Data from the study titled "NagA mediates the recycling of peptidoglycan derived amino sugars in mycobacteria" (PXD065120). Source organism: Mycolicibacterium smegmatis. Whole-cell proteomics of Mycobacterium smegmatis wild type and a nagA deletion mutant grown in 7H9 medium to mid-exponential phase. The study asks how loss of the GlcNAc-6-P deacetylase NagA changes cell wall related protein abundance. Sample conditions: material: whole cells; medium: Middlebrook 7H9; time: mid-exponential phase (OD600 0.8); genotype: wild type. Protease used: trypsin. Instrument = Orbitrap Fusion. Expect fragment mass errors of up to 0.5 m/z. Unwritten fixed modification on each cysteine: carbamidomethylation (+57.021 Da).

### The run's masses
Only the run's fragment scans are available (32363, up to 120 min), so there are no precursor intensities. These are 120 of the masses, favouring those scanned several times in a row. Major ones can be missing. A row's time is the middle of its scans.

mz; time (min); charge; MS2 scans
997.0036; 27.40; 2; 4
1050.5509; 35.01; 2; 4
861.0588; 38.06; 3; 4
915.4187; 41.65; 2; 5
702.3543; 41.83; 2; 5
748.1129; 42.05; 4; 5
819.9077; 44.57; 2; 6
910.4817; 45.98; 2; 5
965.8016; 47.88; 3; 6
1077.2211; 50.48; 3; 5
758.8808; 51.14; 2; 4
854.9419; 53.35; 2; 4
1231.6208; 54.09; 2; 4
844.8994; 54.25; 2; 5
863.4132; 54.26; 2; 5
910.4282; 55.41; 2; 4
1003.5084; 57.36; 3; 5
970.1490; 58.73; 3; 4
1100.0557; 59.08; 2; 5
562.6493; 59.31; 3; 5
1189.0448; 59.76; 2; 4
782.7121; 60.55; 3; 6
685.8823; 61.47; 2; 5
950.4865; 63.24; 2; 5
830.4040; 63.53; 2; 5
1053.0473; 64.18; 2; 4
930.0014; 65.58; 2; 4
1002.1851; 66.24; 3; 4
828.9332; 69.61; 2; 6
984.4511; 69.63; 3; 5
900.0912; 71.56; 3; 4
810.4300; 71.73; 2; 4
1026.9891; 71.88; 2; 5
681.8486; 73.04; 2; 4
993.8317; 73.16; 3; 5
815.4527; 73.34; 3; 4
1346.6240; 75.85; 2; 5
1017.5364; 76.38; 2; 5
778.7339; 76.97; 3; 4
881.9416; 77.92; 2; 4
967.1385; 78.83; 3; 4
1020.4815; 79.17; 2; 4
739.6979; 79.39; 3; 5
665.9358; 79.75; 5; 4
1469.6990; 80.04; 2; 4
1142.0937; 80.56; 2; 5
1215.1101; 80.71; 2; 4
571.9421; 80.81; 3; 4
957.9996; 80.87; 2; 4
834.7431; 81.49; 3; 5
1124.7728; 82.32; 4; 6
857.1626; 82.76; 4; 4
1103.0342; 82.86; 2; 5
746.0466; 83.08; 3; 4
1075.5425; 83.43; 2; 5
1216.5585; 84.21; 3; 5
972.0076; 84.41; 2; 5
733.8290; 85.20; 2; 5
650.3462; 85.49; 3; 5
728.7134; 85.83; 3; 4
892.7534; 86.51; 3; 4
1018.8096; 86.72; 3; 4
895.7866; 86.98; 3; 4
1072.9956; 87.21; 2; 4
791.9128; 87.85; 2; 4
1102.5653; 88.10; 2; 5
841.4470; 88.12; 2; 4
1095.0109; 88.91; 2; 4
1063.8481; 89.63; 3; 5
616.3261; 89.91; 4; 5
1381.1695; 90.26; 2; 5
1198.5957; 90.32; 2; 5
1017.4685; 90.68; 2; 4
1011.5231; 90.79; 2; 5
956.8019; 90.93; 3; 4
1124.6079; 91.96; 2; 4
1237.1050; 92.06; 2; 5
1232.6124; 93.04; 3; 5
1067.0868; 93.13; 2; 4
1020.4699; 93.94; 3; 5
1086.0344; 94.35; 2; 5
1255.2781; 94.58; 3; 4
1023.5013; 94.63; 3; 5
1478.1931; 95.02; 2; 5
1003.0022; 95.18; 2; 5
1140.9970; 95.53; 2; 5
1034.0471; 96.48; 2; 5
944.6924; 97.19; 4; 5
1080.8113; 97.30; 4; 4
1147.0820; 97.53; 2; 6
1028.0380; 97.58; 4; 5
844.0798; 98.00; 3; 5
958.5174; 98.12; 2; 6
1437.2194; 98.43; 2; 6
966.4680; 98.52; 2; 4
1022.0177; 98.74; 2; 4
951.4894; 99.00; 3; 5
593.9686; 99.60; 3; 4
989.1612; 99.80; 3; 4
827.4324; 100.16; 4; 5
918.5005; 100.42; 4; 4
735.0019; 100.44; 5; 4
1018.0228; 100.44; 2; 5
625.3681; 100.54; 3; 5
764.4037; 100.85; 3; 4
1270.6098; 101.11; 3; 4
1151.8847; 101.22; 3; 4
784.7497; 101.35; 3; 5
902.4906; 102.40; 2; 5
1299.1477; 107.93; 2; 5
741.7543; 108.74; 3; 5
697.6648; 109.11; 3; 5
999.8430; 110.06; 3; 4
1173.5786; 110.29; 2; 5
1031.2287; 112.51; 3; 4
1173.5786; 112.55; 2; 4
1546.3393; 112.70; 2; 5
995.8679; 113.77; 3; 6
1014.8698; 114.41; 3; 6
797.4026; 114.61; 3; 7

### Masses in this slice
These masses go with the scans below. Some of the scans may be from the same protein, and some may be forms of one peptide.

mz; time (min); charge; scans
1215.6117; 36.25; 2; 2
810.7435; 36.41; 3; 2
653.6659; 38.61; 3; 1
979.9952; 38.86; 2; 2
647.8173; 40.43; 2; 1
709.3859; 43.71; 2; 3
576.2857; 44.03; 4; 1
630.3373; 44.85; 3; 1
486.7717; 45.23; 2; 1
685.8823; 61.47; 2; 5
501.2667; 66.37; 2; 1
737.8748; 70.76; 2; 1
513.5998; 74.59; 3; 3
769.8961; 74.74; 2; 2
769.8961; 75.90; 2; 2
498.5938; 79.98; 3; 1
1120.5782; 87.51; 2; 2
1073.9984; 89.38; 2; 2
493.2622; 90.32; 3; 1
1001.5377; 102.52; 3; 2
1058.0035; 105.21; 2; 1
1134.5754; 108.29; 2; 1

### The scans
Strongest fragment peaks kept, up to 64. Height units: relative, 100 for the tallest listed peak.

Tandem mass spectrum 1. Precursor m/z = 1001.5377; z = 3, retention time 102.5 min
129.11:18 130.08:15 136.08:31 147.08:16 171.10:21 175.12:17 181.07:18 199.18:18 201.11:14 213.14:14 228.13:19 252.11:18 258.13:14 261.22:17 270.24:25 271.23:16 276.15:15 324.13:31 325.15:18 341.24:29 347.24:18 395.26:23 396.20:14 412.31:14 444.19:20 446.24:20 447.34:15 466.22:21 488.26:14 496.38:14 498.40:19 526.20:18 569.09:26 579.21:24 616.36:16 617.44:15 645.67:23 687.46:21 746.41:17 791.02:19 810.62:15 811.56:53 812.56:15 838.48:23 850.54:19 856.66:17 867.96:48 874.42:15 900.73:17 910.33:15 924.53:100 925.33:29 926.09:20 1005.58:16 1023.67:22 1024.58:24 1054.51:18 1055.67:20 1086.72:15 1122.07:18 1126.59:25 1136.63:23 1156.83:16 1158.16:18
ID: IGGAPYLHTLISTVPTAANAGFYAGIVAEK
How sure: confident, 99%
Runners-up: none
Fragment matches: b16++ = 811.56, immonium Y = 136.08, b11++ = 569.09, b11+ = 1136.63, b10+ = 1023.67, y7+ = 687.46, b2+ = 171.10, y4+ = 446.24, b3+ = 228.13, y8+ = 850.54, y3+ = 347.24, y10+ = 1054.51, y1-H2O+ = 129.11, y1+ = 147.08, b10-H2O+ = 1005.58, y6+ = 616.36, y2+ = 276.15, y2-H2O+ = 258.13

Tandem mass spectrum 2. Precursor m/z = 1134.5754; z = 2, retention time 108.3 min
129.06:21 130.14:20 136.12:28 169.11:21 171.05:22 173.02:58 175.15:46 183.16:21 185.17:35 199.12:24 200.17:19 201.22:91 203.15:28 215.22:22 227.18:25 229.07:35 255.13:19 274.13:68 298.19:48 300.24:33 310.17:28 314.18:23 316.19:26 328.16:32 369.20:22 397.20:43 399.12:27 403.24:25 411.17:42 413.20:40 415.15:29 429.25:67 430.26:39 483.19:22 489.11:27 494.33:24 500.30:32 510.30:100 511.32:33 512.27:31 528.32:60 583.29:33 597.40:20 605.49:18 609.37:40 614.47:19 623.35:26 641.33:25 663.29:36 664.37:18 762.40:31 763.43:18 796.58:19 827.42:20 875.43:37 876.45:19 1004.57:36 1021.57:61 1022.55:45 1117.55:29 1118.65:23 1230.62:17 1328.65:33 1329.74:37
ID: TVIDVIADIGSYPEWVAEYK
How sure: confident, 99%
Runners-up: none
Fragment matches: y4+ = 510.30, b2+ = 201.22, b4+ = 429.25, y8+ = 1021.57, b5+ = 528.32, a2+ = 173.02, y8+ iso1 = 1022.55, b4-H2O+ = 411.17, y5+ = 609.37, y11+ = 1328.65, y4+ iso1 = 511.32, a5+ = 500.30, immonium Y = 136.12, y2+ = 310.17, b6-H2O+ = 623.35, b6+ = 641.33, b3+ = 314.18, b2-H2O+ = 183.16, y1-H2O+ = 129.06, b8+ = 827.42

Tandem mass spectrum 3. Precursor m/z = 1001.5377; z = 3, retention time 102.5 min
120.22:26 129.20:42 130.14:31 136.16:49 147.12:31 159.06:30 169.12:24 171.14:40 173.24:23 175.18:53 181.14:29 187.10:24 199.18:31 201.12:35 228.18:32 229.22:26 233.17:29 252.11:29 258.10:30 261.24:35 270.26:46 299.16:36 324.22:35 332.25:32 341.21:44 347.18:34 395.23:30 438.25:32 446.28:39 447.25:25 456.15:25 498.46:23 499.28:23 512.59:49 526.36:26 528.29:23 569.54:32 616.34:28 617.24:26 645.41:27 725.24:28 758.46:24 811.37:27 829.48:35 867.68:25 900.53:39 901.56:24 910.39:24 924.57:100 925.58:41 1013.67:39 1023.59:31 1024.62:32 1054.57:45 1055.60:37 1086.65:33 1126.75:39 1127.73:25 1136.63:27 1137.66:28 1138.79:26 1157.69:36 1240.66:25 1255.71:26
Same precursor as scan 1 and at about the same time. Shared peaks include that scan's b10+, b11+, b16++, y1+, y3+, y4+, y6+ and y10+.
ID: IGGAPYLHTLISTVPTAANAGFYAGIVAEK
How sure: fairly confident, 90%
Runners-up: none
Fragment matches: immonium Y = 136.16, b10++ = 512.59, y10+ = 1054.57, y1-H2O+ = 129.20, b2+ = 171.14, y4+ = 446.28, y10+ iso1 = 1055.60, b4+ = 299.16, y3+ = 347.18, b3+ = 228.18, b10+ = 1023.59, y1+ = 147.12, y2-H2O+ = 258.10, y6+ = 616.34, b11+ = 1136.63, b16++ = 811.37, immonium F = 120.22, b9+ = 910.39, y9++ = 499.28

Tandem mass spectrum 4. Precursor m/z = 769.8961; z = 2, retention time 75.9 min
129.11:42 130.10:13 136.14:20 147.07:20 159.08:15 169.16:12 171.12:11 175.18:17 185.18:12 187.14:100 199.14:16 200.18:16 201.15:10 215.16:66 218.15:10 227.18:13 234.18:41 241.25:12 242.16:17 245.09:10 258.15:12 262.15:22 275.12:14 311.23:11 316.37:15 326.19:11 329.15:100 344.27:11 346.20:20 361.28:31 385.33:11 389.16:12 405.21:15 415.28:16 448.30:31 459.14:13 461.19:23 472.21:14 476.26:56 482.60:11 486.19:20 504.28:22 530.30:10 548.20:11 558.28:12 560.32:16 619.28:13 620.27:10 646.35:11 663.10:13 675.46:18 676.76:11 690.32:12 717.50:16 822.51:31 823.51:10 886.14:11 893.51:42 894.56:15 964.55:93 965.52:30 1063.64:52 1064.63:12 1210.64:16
ID: DVNFVAAFDVDAKK
How sure: confident, 99%
Runners-up: none
Fragment matches: b3+ = 329.15, a2+ = 187.14, y9+ = 964.55, b2+ = 215.16, b4+ = 476.26, y10+ = 1063.64, y8+ = 893.51, y1-H2O+ = 129.11, y7+ = 822.51, a4+ = 448.30, y9+ iso1 = 965.52, y4+ = 461.19, y3+ = 346.20, y1+ = 147.07, y6+ = 675.46, y5+ = 560.32, y11+ = 1210.64, b7+ = 717.50, y8+ iso1 = 894.56, y2+ = 275.12, y12++ = 663.10, b4-NH3+ = 459.14, b5-NH3+ = 558.28, y10+ iso1 = 1064.63, b3-H2O+ = 311.23, b6+ = 646.35, y7+ iso1 = 823.51

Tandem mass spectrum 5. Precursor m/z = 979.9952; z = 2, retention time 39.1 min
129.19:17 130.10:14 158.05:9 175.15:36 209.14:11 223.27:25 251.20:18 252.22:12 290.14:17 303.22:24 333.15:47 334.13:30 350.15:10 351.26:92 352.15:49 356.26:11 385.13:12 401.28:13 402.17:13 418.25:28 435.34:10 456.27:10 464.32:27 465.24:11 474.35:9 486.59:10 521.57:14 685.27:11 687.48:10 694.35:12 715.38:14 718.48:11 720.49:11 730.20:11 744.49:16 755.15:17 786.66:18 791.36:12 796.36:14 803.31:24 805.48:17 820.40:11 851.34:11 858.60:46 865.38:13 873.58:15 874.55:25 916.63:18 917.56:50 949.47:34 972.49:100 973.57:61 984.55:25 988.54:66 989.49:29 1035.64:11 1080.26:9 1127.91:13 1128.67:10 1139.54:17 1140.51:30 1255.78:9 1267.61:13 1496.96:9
ID: NVHIGPSDHVAWLDDRK
How sure: confident, 99%
Runners-up: none
Fragment matches: b3+ = 351.26, b3-H2O+ = 333.15, y3+ = 418.25, b4+ = 464.32, y8-H2O+ = 984.55, y2+ = 303.22, b8-NH3+ = 803.31, y1-H2O+ = 129.19, y9+ = 1139.54, y15++ = 873.58, y3-NH3+ = 401.28, b8+ = 820.40, b4+ iso1 = 465.24, b7-H2O+ = 687.48

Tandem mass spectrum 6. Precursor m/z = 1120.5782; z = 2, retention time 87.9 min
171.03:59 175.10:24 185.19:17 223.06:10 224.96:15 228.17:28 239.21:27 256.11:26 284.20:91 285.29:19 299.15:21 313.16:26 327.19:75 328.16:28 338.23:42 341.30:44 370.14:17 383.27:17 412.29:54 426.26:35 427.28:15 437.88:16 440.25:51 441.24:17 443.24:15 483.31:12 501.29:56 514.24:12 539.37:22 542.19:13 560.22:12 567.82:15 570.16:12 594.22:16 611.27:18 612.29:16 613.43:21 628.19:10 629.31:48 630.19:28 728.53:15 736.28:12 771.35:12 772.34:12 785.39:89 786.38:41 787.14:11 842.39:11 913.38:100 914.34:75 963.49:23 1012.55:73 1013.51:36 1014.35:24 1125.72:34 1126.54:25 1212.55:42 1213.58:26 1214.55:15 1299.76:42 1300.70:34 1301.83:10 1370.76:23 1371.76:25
ID: VAIVGVGNCASSLVQGVQYYR
How sure: confident, 99%
Runners-up: none
Fragment matches: y7+ = 913.38, b3+ = 284.20, y6+ = 785.39, y7+ iso1 = 914.34, y8+ = 1012.55, b2+ = 171.03, y3+ = 501.29, a5+ = 412.29, b5+ = 440.25, y4+ = 629.31, y11+ = 1299.76, y2+ = 338.23, y10+ = 1212.55, y6+ iso1 = 786.38, y8+ iso1 = 1013.51, y9+ = 1125.72, y11+ iso1 = 1300.70, a3+ = 256.11, y10+ iso1 = 1213.58, y9+ iso1 = 1126.54, y1+ = 175.10, y12+ = 1370.76, b6+ = 539.37, y4-H2O+ = 611.27, b5+ iso1 = 441.24, b4+ = 383.27, y3-H2O+ = 483.31, a9+ or y15-H2O++ = 842.39

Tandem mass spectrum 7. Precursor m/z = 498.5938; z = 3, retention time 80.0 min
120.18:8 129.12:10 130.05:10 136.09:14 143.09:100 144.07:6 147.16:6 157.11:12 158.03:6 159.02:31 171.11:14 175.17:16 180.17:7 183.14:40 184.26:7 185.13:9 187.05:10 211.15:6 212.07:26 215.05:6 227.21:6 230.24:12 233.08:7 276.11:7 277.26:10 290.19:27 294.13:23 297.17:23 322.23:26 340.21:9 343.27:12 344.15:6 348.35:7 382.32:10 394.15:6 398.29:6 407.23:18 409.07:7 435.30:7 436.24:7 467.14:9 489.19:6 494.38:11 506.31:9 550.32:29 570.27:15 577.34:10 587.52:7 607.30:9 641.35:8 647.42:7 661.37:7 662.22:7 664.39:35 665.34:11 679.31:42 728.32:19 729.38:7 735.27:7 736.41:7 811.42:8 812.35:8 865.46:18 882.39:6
ID: GIGGPIEAASAYLM[Oxidation]K
How sure: confident, 99%
Runners-up: none
Fragment matches: a2+ = 143.09, y2+ = 294.13, y6+ = 728.32, y3+ = 407.23, y4+ = 570.27, b2+ = 171.11, immonium Y = 136.09, b5+ = 382.32, y1-NH3+ = 130.05, y1-H2O+ = 129.12, y5+ = 641.35, y2-H2O+ = 276.11, b8++ = 348.35, y6+ iso1 = 729.38, y1+ = 147.16

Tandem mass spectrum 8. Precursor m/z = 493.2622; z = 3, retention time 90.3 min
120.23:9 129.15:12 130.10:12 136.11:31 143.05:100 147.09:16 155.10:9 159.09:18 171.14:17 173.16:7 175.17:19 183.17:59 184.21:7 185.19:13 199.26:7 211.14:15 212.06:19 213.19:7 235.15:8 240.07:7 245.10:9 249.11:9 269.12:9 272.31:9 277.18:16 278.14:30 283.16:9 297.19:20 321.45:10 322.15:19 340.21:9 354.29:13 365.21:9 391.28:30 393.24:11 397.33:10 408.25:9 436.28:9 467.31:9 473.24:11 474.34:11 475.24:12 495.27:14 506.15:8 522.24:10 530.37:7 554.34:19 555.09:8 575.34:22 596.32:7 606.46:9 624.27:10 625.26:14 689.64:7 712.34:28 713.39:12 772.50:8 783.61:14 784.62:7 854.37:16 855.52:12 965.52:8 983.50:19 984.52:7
Relative to scan 7, the neutral mass is about 15.99 Da lighter. Shared peaks include that scan's b2+ and y1+. Moved by the same mass: that scan's y2+ to 278.14, y3+ to 391.28, y4+ to 554.34, y5+ to 625.26, y6+ to 712.34.
ID: GIGGPIEAASAYLMK
How sure: confident, 99%
Runners-up: none
Fragment matches: a2+ = 143.05, immonium Y = 136.11, y3+ = 391.28, y2+ = 278.14, y6+ = 712.34, y4+ = 554.34, y9+ = 983.50, b2+ = 171.14, y8+ = 854.37, y1+ = 147.09, y5+ = 625.26, b6+ = 495.27, y1-NH3+ = 130.10, y6+ iso1 = 713.39, b7+ = 624.27, a6+ = 467.31, a7+ = 596.32, y9+ iso1 = 984.52

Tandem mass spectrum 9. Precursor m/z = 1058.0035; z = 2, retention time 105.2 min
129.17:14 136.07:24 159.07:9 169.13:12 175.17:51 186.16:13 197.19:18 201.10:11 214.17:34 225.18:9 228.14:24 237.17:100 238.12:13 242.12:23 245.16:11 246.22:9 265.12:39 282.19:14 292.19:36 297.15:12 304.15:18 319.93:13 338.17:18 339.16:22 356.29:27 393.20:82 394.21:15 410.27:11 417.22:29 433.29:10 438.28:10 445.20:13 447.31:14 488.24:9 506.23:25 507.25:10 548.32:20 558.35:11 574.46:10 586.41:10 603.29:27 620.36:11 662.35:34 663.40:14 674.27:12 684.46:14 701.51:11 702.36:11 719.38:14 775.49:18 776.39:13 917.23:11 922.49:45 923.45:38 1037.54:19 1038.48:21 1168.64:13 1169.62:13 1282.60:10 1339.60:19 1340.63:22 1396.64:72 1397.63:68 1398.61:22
ID: TYQLNVGGNMDFLNMLER
How sure: confident, 99%
Runners-up: none
Fragment matches: a2+ = 237.17, b3+ = 393.20, y12+ = 1396.64, y12+ iso1 = 1397.63, y1+ = 175.17, y7+ = 922.49, b2+ = 265.12, y5+ = 662.35, y3+ = 417.22, b5-NH3+ = 603.29, b4+ = 506.23, immonium Y = 136.07, b12+ = 1340.63, y4+ = 548.32, y8+ = 1037.54, y11+ = 1339.60, y6+ = 775.49, y2+ = 304.15, b3+ iso1 = 394.21, b6+ = 719.38, y5+ iso1 = 663.40, y9+ = 1168.64, b7+ = 776.39, b6-NH3+ = 702.36, b5+ = 620.36, y10+ = 1282.60, b4+ iso1 = 507.25, b4-H2O+ = 488.24

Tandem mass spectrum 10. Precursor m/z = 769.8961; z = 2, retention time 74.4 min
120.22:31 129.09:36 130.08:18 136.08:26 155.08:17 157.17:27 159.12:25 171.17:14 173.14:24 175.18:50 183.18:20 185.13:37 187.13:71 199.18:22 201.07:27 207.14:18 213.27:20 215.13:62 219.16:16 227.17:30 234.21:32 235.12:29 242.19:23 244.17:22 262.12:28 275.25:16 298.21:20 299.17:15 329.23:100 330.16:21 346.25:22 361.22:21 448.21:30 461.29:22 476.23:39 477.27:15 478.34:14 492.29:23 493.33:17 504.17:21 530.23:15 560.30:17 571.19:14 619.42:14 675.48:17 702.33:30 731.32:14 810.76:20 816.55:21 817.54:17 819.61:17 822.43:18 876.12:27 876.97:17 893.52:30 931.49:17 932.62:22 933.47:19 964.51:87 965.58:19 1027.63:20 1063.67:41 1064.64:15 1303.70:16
The same precursor as scan 4, but 2 min earlier. The peaks in common include that scan's y3+, y4+, y5+, y6+, y7+, y8+, y9+ and y10+.
ID: DVNFVAAFDVDAKK
How sure: confident, 99%
Runners-up: none
Fragment matches: b3+ = 329.23, y9+ = 964.51, a2+ = 187.13, b2+ = 215.13, y10+ = 1063.67, b4+ = 476.23, y1-H2O+ = 129.09, immonium F = 120.22, a4+ = 448.21, y8+ = 893.52, y3+ = 346.25, y4+ = 461.29, y9+ iso1 = 965.58, y7+ = 822.43, y5+ = 560.30, y6+ = 675.48, y2+ = 275.25, y10+ iso1 = 1064.64, b4+ iso1 = 477.27

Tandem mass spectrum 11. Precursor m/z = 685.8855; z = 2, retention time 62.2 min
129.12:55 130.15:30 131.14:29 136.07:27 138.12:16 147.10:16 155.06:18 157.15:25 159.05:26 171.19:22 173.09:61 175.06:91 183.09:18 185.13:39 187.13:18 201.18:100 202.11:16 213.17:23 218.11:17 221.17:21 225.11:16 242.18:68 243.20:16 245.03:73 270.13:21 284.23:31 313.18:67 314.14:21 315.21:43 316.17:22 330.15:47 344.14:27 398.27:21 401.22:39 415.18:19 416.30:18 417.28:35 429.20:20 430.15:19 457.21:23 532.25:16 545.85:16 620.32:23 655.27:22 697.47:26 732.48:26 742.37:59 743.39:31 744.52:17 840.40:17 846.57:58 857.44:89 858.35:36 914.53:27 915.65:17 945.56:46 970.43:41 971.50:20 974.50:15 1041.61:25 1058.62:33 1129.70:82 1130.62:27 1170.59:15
ID: IQALVNTVDLER
How sure: confident, 99%
Runners-up: none
Fragment matches: y1+ = 175.06, y10+ = 1129.70, b2+ = 242.18, b3+ = 313.18, y7+ = 846.57, y8+ = 945.56, y3+ = 417.28, y9+ = 1058.62, y10+ iso1 = 1130.62, y6+ = 732.48, y9-NH3+ = 1041.61, y1-H2O+ = 157.15, a4+ = 398.27, y4+ = 532.25, b2-NH3+ = 225.11

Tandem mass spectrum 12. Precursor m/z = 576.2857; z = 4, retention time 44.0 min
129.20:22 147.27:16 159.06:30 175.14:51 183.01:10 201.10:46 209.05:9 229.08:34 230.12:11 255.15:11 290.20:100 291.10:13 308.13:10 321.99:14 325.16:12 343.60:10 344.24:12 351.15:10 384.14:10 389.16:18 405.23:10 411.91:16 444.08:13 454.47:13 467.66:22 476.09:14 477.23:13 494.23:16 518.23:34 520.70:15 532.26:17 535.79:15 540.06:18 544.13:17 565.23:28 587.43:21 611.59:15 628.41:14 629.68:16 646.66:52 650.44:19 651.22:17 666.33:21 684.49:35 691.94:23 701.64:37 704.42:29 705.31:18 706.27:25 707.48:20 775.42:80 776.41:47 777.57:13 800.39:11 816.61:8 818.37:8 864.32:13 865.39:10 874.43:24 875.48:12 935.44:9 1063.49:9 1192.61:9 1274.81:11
ID: VEDKNVHIGPSDHVAWLDDR
How sure: confident, 99%
Runners-up: none
Fragment matches: y2+ = 290.20, y6+ = 775.42, b12++ = 646.66, y1+ = 175.14, y6+ iso1 = 776.41, a2+ = 201.10, y12++ = 684.49, y4+ = 518.23, b2+ = 229.08, immonium W = 159.06, y5+ = 704.42, y7+ = 874.43, b7++ = 411.91, y7+ iso1 = 875.48, b3+ = 344.24, b15++ or y14-H2O++ = 800.39, y3+ = 405.23, b8+ = 935.44

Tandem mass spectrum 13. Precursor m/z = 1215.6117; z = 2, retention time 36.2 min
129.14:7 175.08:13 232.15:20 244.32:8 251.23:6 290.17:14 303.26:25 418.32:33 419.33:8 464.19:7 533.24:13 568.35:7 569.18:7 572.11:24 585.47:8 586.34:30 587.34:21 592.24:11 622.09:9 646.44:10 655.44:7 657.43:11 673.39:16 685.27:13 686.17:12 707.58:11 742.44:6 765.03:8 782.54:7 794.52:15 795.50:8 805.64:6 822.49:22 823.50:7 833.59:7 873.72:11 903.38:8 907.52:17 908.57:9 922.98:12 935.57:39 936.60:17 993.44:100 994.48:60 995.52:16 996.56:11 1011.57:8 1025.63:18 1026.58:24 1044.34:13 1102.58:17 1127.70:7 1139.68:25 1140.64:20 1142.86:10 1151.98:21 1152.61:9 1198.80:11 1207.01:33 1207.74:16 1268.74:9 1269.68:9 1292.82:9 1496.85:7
Compared with scan 12, the neutral mass is about 128.10 Da heavier. The peaks in common include scan 12's b8+. Moved by the same mass: scan 12's y1+ to 303.26 (y2+ here), y2+ to 418.32 (y3+ here), y3+ to 533.24 (y4+ here), y4+ to 646.44 (y5+ here), y6+ to 903.38 (y7+ here).
ID: VEDKNVHIGPSDHVAWLDDRK
How sure: confident, 99%
Runners-up: none
Fragment matches: b8+ = 935.57, parent-H2O++ = 1207.01, y3+ = 418.32, b5+ = 586.34, y2+ = 303.26, y9+ = 1139.68, b7+ = 822.49, y9+ iso1 = 1140.64, a8+ = 907.52, b8+ iso1 = 936.60, a7+ = 794.52, y4+ = 533.24, y18++ = 1044.34, y16++ = 922.98, a6+ = 657.43, y15++ = 873.72, b20++ = 1142.86, y5+ = 646.44, y3+ iso1 = 419.33, y7+ = 903.38, b5-H2O+ = 568.35, b7+ iso1 = 823.50, y1-H2O+ = 129.14

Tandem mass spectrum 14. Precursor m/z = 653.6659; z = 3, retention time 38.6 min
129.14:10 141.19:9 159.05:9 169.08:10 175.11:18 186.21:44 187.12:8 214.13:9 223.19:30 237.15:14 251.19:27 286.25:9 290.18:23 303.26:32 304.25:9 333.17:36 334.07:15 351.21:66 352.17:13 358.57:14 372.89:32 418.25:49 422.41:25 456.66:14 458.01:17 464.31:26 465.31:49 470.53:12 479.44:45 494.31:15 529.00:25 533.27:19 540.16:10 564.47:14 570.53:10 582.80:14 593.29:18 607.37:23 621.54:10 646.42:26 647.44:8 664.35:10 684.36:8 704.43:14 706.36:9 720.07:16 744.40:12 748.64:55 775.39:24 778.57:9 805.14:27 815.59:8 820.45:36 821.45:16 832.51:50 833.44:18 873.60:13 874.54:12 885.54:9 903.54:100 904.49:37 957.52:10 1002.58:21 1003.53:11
Same neutral mass as scan 5, in a different charge state and at about the same time. Shared peaks include scan 5's b3+, b4+, b8+, y2+, y3+ and y15++.
ID: NVHIGPSDHVAWLDDRK
How sure: confident, 99%
Runners-up: none
Fragment matches: y7+ = 903.54, b3+ = 351.21, y13++ = 748.64, y6+ = 832.51, y3+ = 418.25, b9++ = 479.44, a2+ = 186.21, y7+ iso1 = 904.49, b8+ = 820.45, b3-H2O+ = 333.17, y2+ = 303.26, y14++ = 805.14, b4+ = 464.31, y5+ = 646.42, b10++ = 529.00, y8+ = 1002.58, y4+ = 533.27, y6+ iso1 = 833.44, y12++ = 720.07, b8+ iso1 = 821.45, b11++ = 564.47, b3+ iso1 = 352.17, y15++ = 873.60, y8+ iso1 = 1003.53, y9++ = 570.53, y1-H2O+ = 129.14, b9+ = 957.52, immonium W = 159.05, b2+ = 214.13, y7-H2O+ = 885.54, y2-NH3+ = 286.25, y5+ iso1 = 647.44

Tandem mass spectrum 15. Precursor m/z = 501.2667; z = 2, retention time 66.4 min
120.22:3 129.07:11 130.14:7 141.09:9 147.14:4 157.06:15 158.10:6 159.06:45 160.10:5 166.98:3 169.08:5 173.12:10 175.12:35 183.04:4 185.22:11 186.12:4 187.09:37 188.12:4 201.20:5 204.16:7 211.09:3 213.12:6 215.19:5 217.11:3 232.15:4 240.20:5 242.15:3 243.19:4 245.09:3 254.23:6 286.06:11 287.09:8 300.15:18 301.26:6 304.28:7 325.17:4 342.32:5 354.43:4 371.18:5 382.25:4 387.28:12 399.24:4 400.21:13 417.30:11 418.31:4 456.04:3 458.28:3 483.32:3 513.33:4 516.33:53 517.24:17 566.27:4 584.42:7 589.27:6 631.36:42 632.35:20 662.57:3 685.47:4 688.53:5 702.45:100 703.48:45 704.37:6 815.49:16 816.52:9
ID: DAIADVLER
How sure: confident, 99%
Runners-up: none
Fragment matches: y6+ = 702.45, y4+ = 516.33, a2+ = 159.06, y6+ iso1 = 703.48, y5+ = 631.36, b2+ = 187.09, y1+ = 175.12, y5+ iso1 = 632.35, b3+ = 300.15, y4+ iso1 = 517.24, y7+ = 815.49, y1-H2O+ = 157.06, y3-NH3+ = 400.21, y3+ = 417.30, y7+ iso1 = 816.52, y2+ = 304.28, b4+ = 371.18, b2-H2O+ = 169.08, y3+ iso1 = 418.31, a5+ = 458.28

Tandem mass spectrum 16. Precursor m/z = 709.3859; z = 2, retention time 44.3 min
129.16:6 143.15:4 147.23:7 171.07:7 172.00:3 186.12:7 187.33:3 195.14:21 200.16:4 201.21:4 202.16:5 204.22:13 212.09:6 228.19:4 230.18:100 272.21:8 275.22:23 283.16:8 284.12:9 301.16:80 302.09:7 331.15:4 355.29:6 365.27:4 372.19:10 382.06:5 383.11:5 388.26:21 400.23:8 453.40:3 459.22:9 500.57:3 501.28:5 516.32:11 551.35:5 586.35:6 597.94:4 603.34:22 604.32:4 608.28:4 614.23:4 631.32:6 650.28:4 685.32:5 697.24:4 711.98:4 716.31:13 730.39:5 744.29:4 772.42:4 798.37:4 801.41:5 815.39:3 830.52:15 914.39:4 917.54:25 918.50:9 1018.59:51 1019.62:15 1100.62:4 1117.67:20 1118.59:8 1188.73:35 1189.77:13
ID: TQAVTSNLSGALAGK
How sure: confident, 99%
Runners-up: none
Fragment matches: b2+ = 230.18, b3+ = 301.16, y11+ = 1018.59, y13+ = 1188.73, y10+ = 917.54, y3+ = 275.22, y7+ = 603.34, y4+ = 388.26, y12+ = 1117.67, y9+ = 830.52, y11+ iso1 = 1019.62, y13+ iso1 = 1189.77, y8+ = 716.31, y2+ = 204.22, y6+ = 516.32, a4+ = 372.19, b3-NH3+ = 284.12, y10+ iso1 = 918.50, y5+ or y10++ = 459.22, b4+ = 400.23, b3-H2O+ = 283.16, y12+ iso1 = 1118.59, y1+ = 147.23, y2-H2O+ = 186.12, y1-H2O+ = 129.16, b2-H2O+ = 212.09, b7-NH3+ = 685.32, b5+ = 501.28, a2+ = 202.16, y7+ iso1 = 604.32, y12-NH3+ = 1100.62, b8-NH3+ = 798.37, b8+ = 815.39

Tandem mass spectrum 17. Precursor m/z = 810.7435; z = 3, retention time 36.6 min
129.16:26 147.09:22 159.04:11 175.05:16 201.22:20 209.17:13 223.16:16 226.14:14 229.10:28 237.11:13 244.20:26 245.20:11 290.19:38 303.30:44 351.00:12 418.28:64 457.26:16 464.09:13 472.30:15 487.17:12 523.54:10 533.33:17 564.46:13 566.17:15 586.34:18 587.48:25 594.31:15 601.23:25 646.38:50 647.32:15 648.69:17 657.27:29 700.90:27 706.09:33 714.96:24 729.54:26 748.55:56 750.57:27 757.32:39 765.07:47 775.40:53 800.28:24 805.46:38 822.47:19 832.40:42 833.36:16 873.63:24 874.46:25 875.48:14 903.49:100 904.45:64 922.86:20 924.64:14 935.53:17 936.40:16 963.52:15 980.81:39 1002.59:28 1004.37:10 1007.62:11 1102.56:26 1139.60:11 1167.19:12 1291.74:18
Same neutral mass as scan 13, in a different charge state and at about the same time. The peaks in common include scan 13's y2+, y3+, y4+, y5+, y7+, y9+, y15++ and y16++.
ID: VEDKNVHIGPSDHVAWLDDRK
How sure: confident, 99%
Runners-up: none
Fragment matches: y7+ = 903.49, y7+ iso1 = 904.45, y3+ = 418.28, y13++ = 748.55, y5+ = 646.38, y2+ = 303.30, y6+ = 832.40, b13-H2O++ = 706.09, b2+ = 229.10, y8+ = 1002.59, y1-H2O+ = 129.16, y15++ = 873.63, b13++ = 714.96, y1+ = 147.09, a2+ = 201.22, y16++ = 922.86, b7+ = 822.47, b5+ = 586.34, b12+ = 1291.74, b8+ = 935.53, y4+ = 533.33, y6+ iso1 = 833.36, b4+ = 472.30, y5+ iso1 = 647.32, b4++ = 237.11, y9+ = 1139.60, immonium W = 159.04

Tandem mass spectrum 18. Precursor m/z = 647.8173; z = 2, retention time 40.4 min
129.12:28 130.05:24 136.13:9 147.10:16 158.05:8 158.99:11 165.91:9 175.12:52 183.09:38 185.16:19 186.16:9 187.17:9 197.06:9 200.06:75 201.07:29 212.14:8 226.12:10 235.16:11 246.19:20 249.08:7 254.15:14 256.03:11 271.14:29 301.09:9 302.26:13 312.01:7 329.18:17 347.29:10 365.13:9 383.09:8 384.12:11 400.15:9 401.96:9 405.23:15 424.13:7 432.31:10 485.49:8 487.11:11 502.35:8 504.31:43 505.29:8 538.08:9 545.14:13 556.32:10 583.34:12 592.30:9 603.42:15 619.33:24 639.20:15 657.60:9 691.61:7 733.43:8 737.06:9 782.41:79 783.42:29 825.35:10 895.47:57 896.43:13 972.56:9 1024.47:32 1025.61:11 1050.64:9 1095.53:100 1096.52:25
ID: AQAEIYDVTER
How sure: confident, 99%
Runners-up: none
Fragment matches: y9+ = 1095.53, y6+ = 782.41, b2+ = 200.06, y7+ = 895.47, y1+ = 175.12, y4+ = 504.31, b2-NH3+ = 183.09, y8+ = 1024.47, y6+ iso1 = 783.42, b3+ = 271.14, y9+ iso1 = 1096.52, y5+ = 619.33, y3+ = 405.23, b3-NH3+ = 254.15, y7+ iso1 = 896.43, y8+ iso1 = 1025.61, b4+ = 400.15, immonium Y = 136.13, b4-NH3+ = 383.09, y4+ iso1 = 505.29

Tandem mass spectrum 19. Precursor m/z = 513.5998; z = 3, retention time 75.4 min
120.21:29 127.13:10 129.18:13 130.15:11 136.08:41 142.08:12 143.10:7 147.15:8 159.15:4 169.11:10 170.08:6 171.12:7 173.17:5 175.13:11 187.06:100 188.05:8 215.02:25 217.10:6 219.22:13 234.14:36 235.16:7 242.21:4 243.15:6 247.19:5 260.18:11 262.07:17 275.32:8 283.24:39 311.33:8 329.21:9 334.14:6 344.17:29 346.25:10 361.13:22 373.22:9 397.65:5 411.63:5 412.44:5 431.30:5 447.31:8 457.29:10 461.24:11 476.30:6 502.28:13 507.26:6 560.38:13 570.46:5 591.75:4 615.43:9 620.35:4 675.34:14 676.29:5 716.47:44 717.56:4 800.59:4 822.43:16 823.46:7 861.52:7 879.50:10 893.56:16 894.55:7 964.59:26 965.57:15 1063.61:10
Same neutral mass as scan 4, at another charge. Recurring here: that scan's y3+, y4+, y5+, y6+, y7+, y8+, y9+ and y10+.
ID: DVNFVAAFDVDAKK
How sure: confident, 99%
Runners-up: none
Fragment matches: a2+ = 187.06, immonium F = 120.21, y9+ = 964.59, b2+ = 215.02, y8+ = 893.56, y7+ = 822.43, y9+ iso1 = 965.57, y6+ = 675.34, y5+ = 560.38, y4+ = 461.24, y10+ = 1063.61, y3+ = 346.25, b3+ or y3-NH3+ = 329.21, y2+ = 275.32, y8++ = 447.31, y1+ = 147.15, y7+ iso1 = 823.46, y8+ iso1 = 894.55, b4+ = 476.30, y6+ iso1 = 676.29, y7++ = 411.63

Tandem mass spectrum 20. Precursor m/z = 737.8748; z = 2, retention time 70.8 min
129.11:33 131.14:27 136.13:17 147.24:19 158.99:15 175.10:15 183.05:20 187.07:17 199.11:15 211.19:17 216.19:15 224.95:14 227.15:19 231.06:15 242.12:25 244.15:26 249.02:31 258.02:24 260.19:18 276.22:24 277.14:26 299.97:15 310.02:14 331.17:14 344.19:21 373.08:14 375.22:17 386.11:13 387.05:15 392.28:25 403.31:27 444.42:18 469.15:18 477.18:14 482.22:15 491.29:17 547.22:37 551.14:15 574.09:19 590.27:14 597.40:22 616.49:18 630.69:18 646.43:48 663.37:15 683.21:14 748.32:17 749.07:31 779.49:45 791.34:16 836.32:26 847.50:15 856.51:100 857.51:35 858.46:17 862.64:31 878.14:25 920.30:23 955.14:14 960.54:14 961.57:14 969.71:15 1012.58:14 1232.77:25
ID: FEDAGVPIVGDDIK
How sure: confident, 99%
Runners-up: none
Fragment matches: y8+ = 856.51, y6+ = 646.43, y5+ = 547.22, y8+ iso1 = 857.51, y1-H2O+ = 129.11, a2+ = 249.02, b2+ = 277.14, b3+ = 392.28, y2-H2O+ = 242.12, y1+ = 147.24, y2+ = 260.19, y3+ = 375.22, y10+ = 1012.58

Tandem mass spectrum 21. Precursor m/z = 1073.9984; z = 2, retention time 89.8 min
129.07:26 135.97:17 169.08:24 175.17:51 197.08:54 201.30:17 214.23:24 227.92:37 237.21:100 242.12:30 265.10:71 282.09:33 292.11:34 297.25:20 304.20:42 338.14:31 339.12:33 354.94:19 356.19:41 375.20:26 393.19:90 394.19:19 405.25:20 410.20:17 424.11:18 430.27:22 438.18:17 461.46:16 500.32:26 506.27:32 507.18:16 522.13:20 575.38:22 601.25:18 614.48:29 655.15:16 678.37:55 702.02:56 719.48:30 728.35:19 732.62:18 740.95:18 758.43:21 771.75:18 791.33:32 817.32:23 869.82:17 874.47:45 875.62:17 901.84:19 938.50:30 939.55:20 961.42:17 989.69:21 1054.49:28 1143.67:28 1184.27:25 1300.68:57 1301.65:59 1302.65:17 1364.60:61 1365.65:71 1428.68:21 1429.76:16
Against scan 9, this peptide measures about 31.99 Da heavier. The peaks in common include that scan's b2+, b3+, b4+, b6+, y1+ and y2+. Shifted by that mass: that scan's y12+ to 1428.68.
ID: TYQLNVGGNM[Oxidation]DFLNM[Oxidation]LER
How sure: confident, 99%
Runners-up: none
Fragment matches: a2+ = 237.21, b3+ = 393.19, b2+ = 265.10, y5+ = 678.37, y1+ = 175.17, y2+ = 304.20, b4+ = 506.27, y6+ = 791.33, y7+ = 938.50, b6+ = 719.48, b3-H2O+ = 375.20, b7-H2O+ = 758.43, y12+ = 1428.68, y7+ iso1 = 939.55, b3+ iso1 = 394.19, y9++ = 601.25, immonium Y = 135.97, y12+ iso1 = 1429.76

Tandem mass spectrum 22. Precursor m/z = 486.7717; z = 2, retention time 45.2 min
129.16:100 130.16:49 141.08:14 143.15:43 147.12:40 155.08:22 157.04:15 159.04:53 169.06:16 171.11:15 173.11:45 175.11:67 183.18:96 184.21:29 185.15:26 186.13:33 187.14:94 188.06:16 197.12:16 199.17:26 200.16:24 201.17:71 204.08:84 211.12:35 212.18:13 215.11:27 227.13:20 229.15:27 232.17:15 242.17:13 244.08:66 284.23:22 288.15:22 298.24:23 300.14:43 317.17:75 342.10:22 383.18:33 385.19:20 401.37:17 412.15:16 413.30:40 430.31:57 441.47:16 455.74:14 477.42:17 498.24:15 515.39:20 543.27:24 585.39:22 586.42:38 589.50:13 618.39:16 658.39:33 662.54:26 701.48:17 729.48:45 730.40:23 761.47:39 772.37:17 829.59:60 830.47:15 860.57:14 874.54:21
ID: GGEADIILGK
How sure: confident, 99%
Runners-up: none
Fragment matches: y1-H2O+ = 129.16, y2+ = 204.08, y3+ = 317.17, b3+ = 244.08, y4+ = 430.31, y7+ = 729.48, y1+ = 147.12, y2-H2O+ = 186.13, y6+ = 658.39, b6+ = 543.27, y7+ iso1 = 730.40, b5-H2O+ = 412.15

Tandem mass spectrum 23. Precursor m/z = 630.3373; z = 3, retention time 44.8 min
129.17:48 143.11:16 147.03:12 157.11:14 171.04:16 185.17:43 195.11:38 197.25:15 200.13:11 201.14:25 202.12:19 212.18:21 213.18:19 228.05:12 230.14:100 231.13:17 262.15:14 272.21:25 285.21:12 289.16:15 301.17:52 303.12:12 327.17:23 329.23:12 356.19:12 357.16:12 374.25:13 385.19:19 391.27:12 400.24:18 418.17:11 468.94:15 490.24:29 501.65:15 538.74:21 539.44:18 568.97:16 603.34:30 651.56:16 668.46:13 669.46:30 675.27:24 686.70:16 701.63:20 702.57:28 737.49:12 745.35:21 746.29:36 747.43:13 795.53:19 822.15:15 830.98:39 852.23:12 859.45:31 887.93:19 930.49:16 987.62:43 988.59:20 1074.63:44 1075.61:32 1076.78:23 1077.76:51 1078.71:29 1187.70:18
Relative to scan 16, the neutral mass is about 471.23 Da heavier. The peaks in common include that scan's b2+, b3+, b4+ and y1+. Shifted by that mass: that scan's y2+ to 675.27 (y6+ here), y3+ to 746.29 (y7+ here), y4+ to 859.45 (y8+ here), y6+ to 987.62 (y10+ here), y7+ to 1074.63 (y11+ here).
ID: TQAVTSNLSGALAGKVEDK
How sure: confident, 99%
Runners-up: none
Fragment matches: b2+ = 230.14, b3+ = 301.17, y1-H2O+ = 129.17, y11+ = 1074.63, y10+ = 987.62, y7+ = 746.29, y11+ iso1 = 1075.61, y8+ = 859.45, y4+ = 490.24, y6+ = 675.27, b2-H2O+ = 212.18, y15++ = 745.35, y10+ iso1 = 988.59, y12+ = 1187.70, b4+ = 400.24, y13++ = 651.56, y9+ = 930.49, y2+ = 262.15, y7+ iso1 = 747.43, y1+ = 147.03, y3+ = 391.27

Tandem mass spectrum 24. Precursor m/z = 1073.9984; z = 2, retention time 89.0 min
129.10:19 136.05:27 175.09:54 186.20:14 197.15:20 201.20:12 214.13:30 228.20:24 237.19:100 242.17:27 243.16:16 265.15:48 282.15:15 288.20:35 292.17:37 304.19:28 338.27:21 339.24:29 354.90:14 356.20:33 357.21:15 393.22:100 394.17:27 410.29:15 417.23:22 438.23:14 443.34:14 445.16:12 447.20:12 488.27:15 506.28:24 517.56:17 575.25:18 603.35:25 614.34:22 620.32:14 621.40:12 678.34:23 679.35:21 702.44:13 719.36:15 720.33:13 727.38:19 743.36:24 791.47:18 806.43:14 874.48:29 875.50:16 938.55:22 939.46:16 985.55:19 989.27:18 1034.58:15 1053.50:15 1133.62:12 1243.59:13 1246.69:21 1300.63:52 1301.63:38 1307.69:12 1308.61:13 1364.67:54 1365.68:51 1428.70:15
The same precursor as scan 21. Shared peaks include that scan's b4+, b6+, y1+, y2+, y5+, y6+, y7+ and y12+.
ID: TYQLNVGGNM[Oxidation]DFLNM[Oxidation]LER
How sure: confident, 99%
Runners-up: none
Fragment matches: b3+ = 393.22, a2+ = 237.19, y1+ = 175.09, b2+ = 265.15, y2+ = 304.19, immonium Y = 136.05, b3+ iso1 = 394.17, b5-NH3+ = 603.35, b4+ = 506.28, y5+ = 678.34, y3+ = 417.23, y7+ = 938.55, y6+ = 791.47, y7+ iso1 = 939.46, y12+ = 1428.70, y8+ = 1053.50, b4-H2O+ = 488.27, b6+ = 719.36, b5+ = 620.32, b6-NH3+ = 702.44

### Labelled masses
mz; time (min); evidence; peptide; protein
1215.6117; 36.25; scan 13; VEDKNVHIGPSDHVAWLDDRK; ino1
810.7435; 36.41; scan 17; VEDKNVHIGPSDHVAWLDDRK; ino1
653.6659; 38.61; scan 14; NVHIGPSDHVAWLDDRK; ino1
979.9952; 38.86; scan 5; NVHIGPSDHVAWLDDRK; ino1
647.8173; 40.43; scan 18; AQAEIYDVTER; dnaB
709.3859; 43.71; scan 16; TQAVTSNLSGALAGK; ino1
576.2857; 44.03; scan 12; VEDKNVHIGPSDHVAWLDDR; ino1
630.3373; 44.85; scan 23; TQAVTSNLSGALAGKVEDK; ino1
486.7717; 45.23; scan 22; GGEADIILGK; dnaB
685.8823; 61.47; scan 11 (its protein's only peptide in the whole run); IQALVNTVDLER; Zinc finger CGNR domain-containing protein (A0QYC8) (rests on one peptide)
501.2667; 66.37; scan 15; DAIADVLER; dnaB
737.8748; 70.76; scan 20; FEDAGVPIVGDDIK; ino1
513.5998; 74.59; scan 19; DVNFVAAFDVDAKK; ino1
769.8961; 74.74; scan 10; DVNFVAAFDVDAKK; ino1
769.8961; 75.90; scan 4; DVNFVAAFDVDAKK; ino1
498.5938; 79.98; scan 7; GIGGPIEAASAYLM[Oxidation]K; ino1
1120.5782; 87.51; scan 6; VAIVGVGNCASSLVQGVQYYR; ino1
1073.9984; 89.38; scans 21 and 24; TYQLNVGGNM[Oxidation]DFLNM[Oxidation]LER; ino1
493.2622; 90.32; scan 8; GIGGPIEAASAYLMK; ino1
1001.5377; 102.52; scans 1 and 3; IGGAPYLHTLISTVPTAANAGFYAGIVAEK; dnaB
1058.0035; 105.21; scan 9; TYQLNVGGNMDFLNMLER; ino1
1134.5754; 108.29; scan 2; TVIDVIADIGSYPEWVAEYK; Cyclase/dehydrase (A0R040)

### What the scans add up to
- Scans 1, 3, 15, 18 and 22: 4 peptides of Replicative DNA helicase (dnaB, I7FPC4). These scans cover residues 48-56, 102-131, 164-174 and 993-1002 of its 1027 residues.
- Scans 4, 5, 6, 7, 8, 9, 10, 12, 13, 14, 16, 17, 19, 20, 21, 23 and 24: 10 peptides of Inositol-3-phosphate synthase (ino1, A0R7G6). These scans cover residues 10-30, 53-66, 178-191, 217-234, 245-280 and 328-342 of its 363 residues.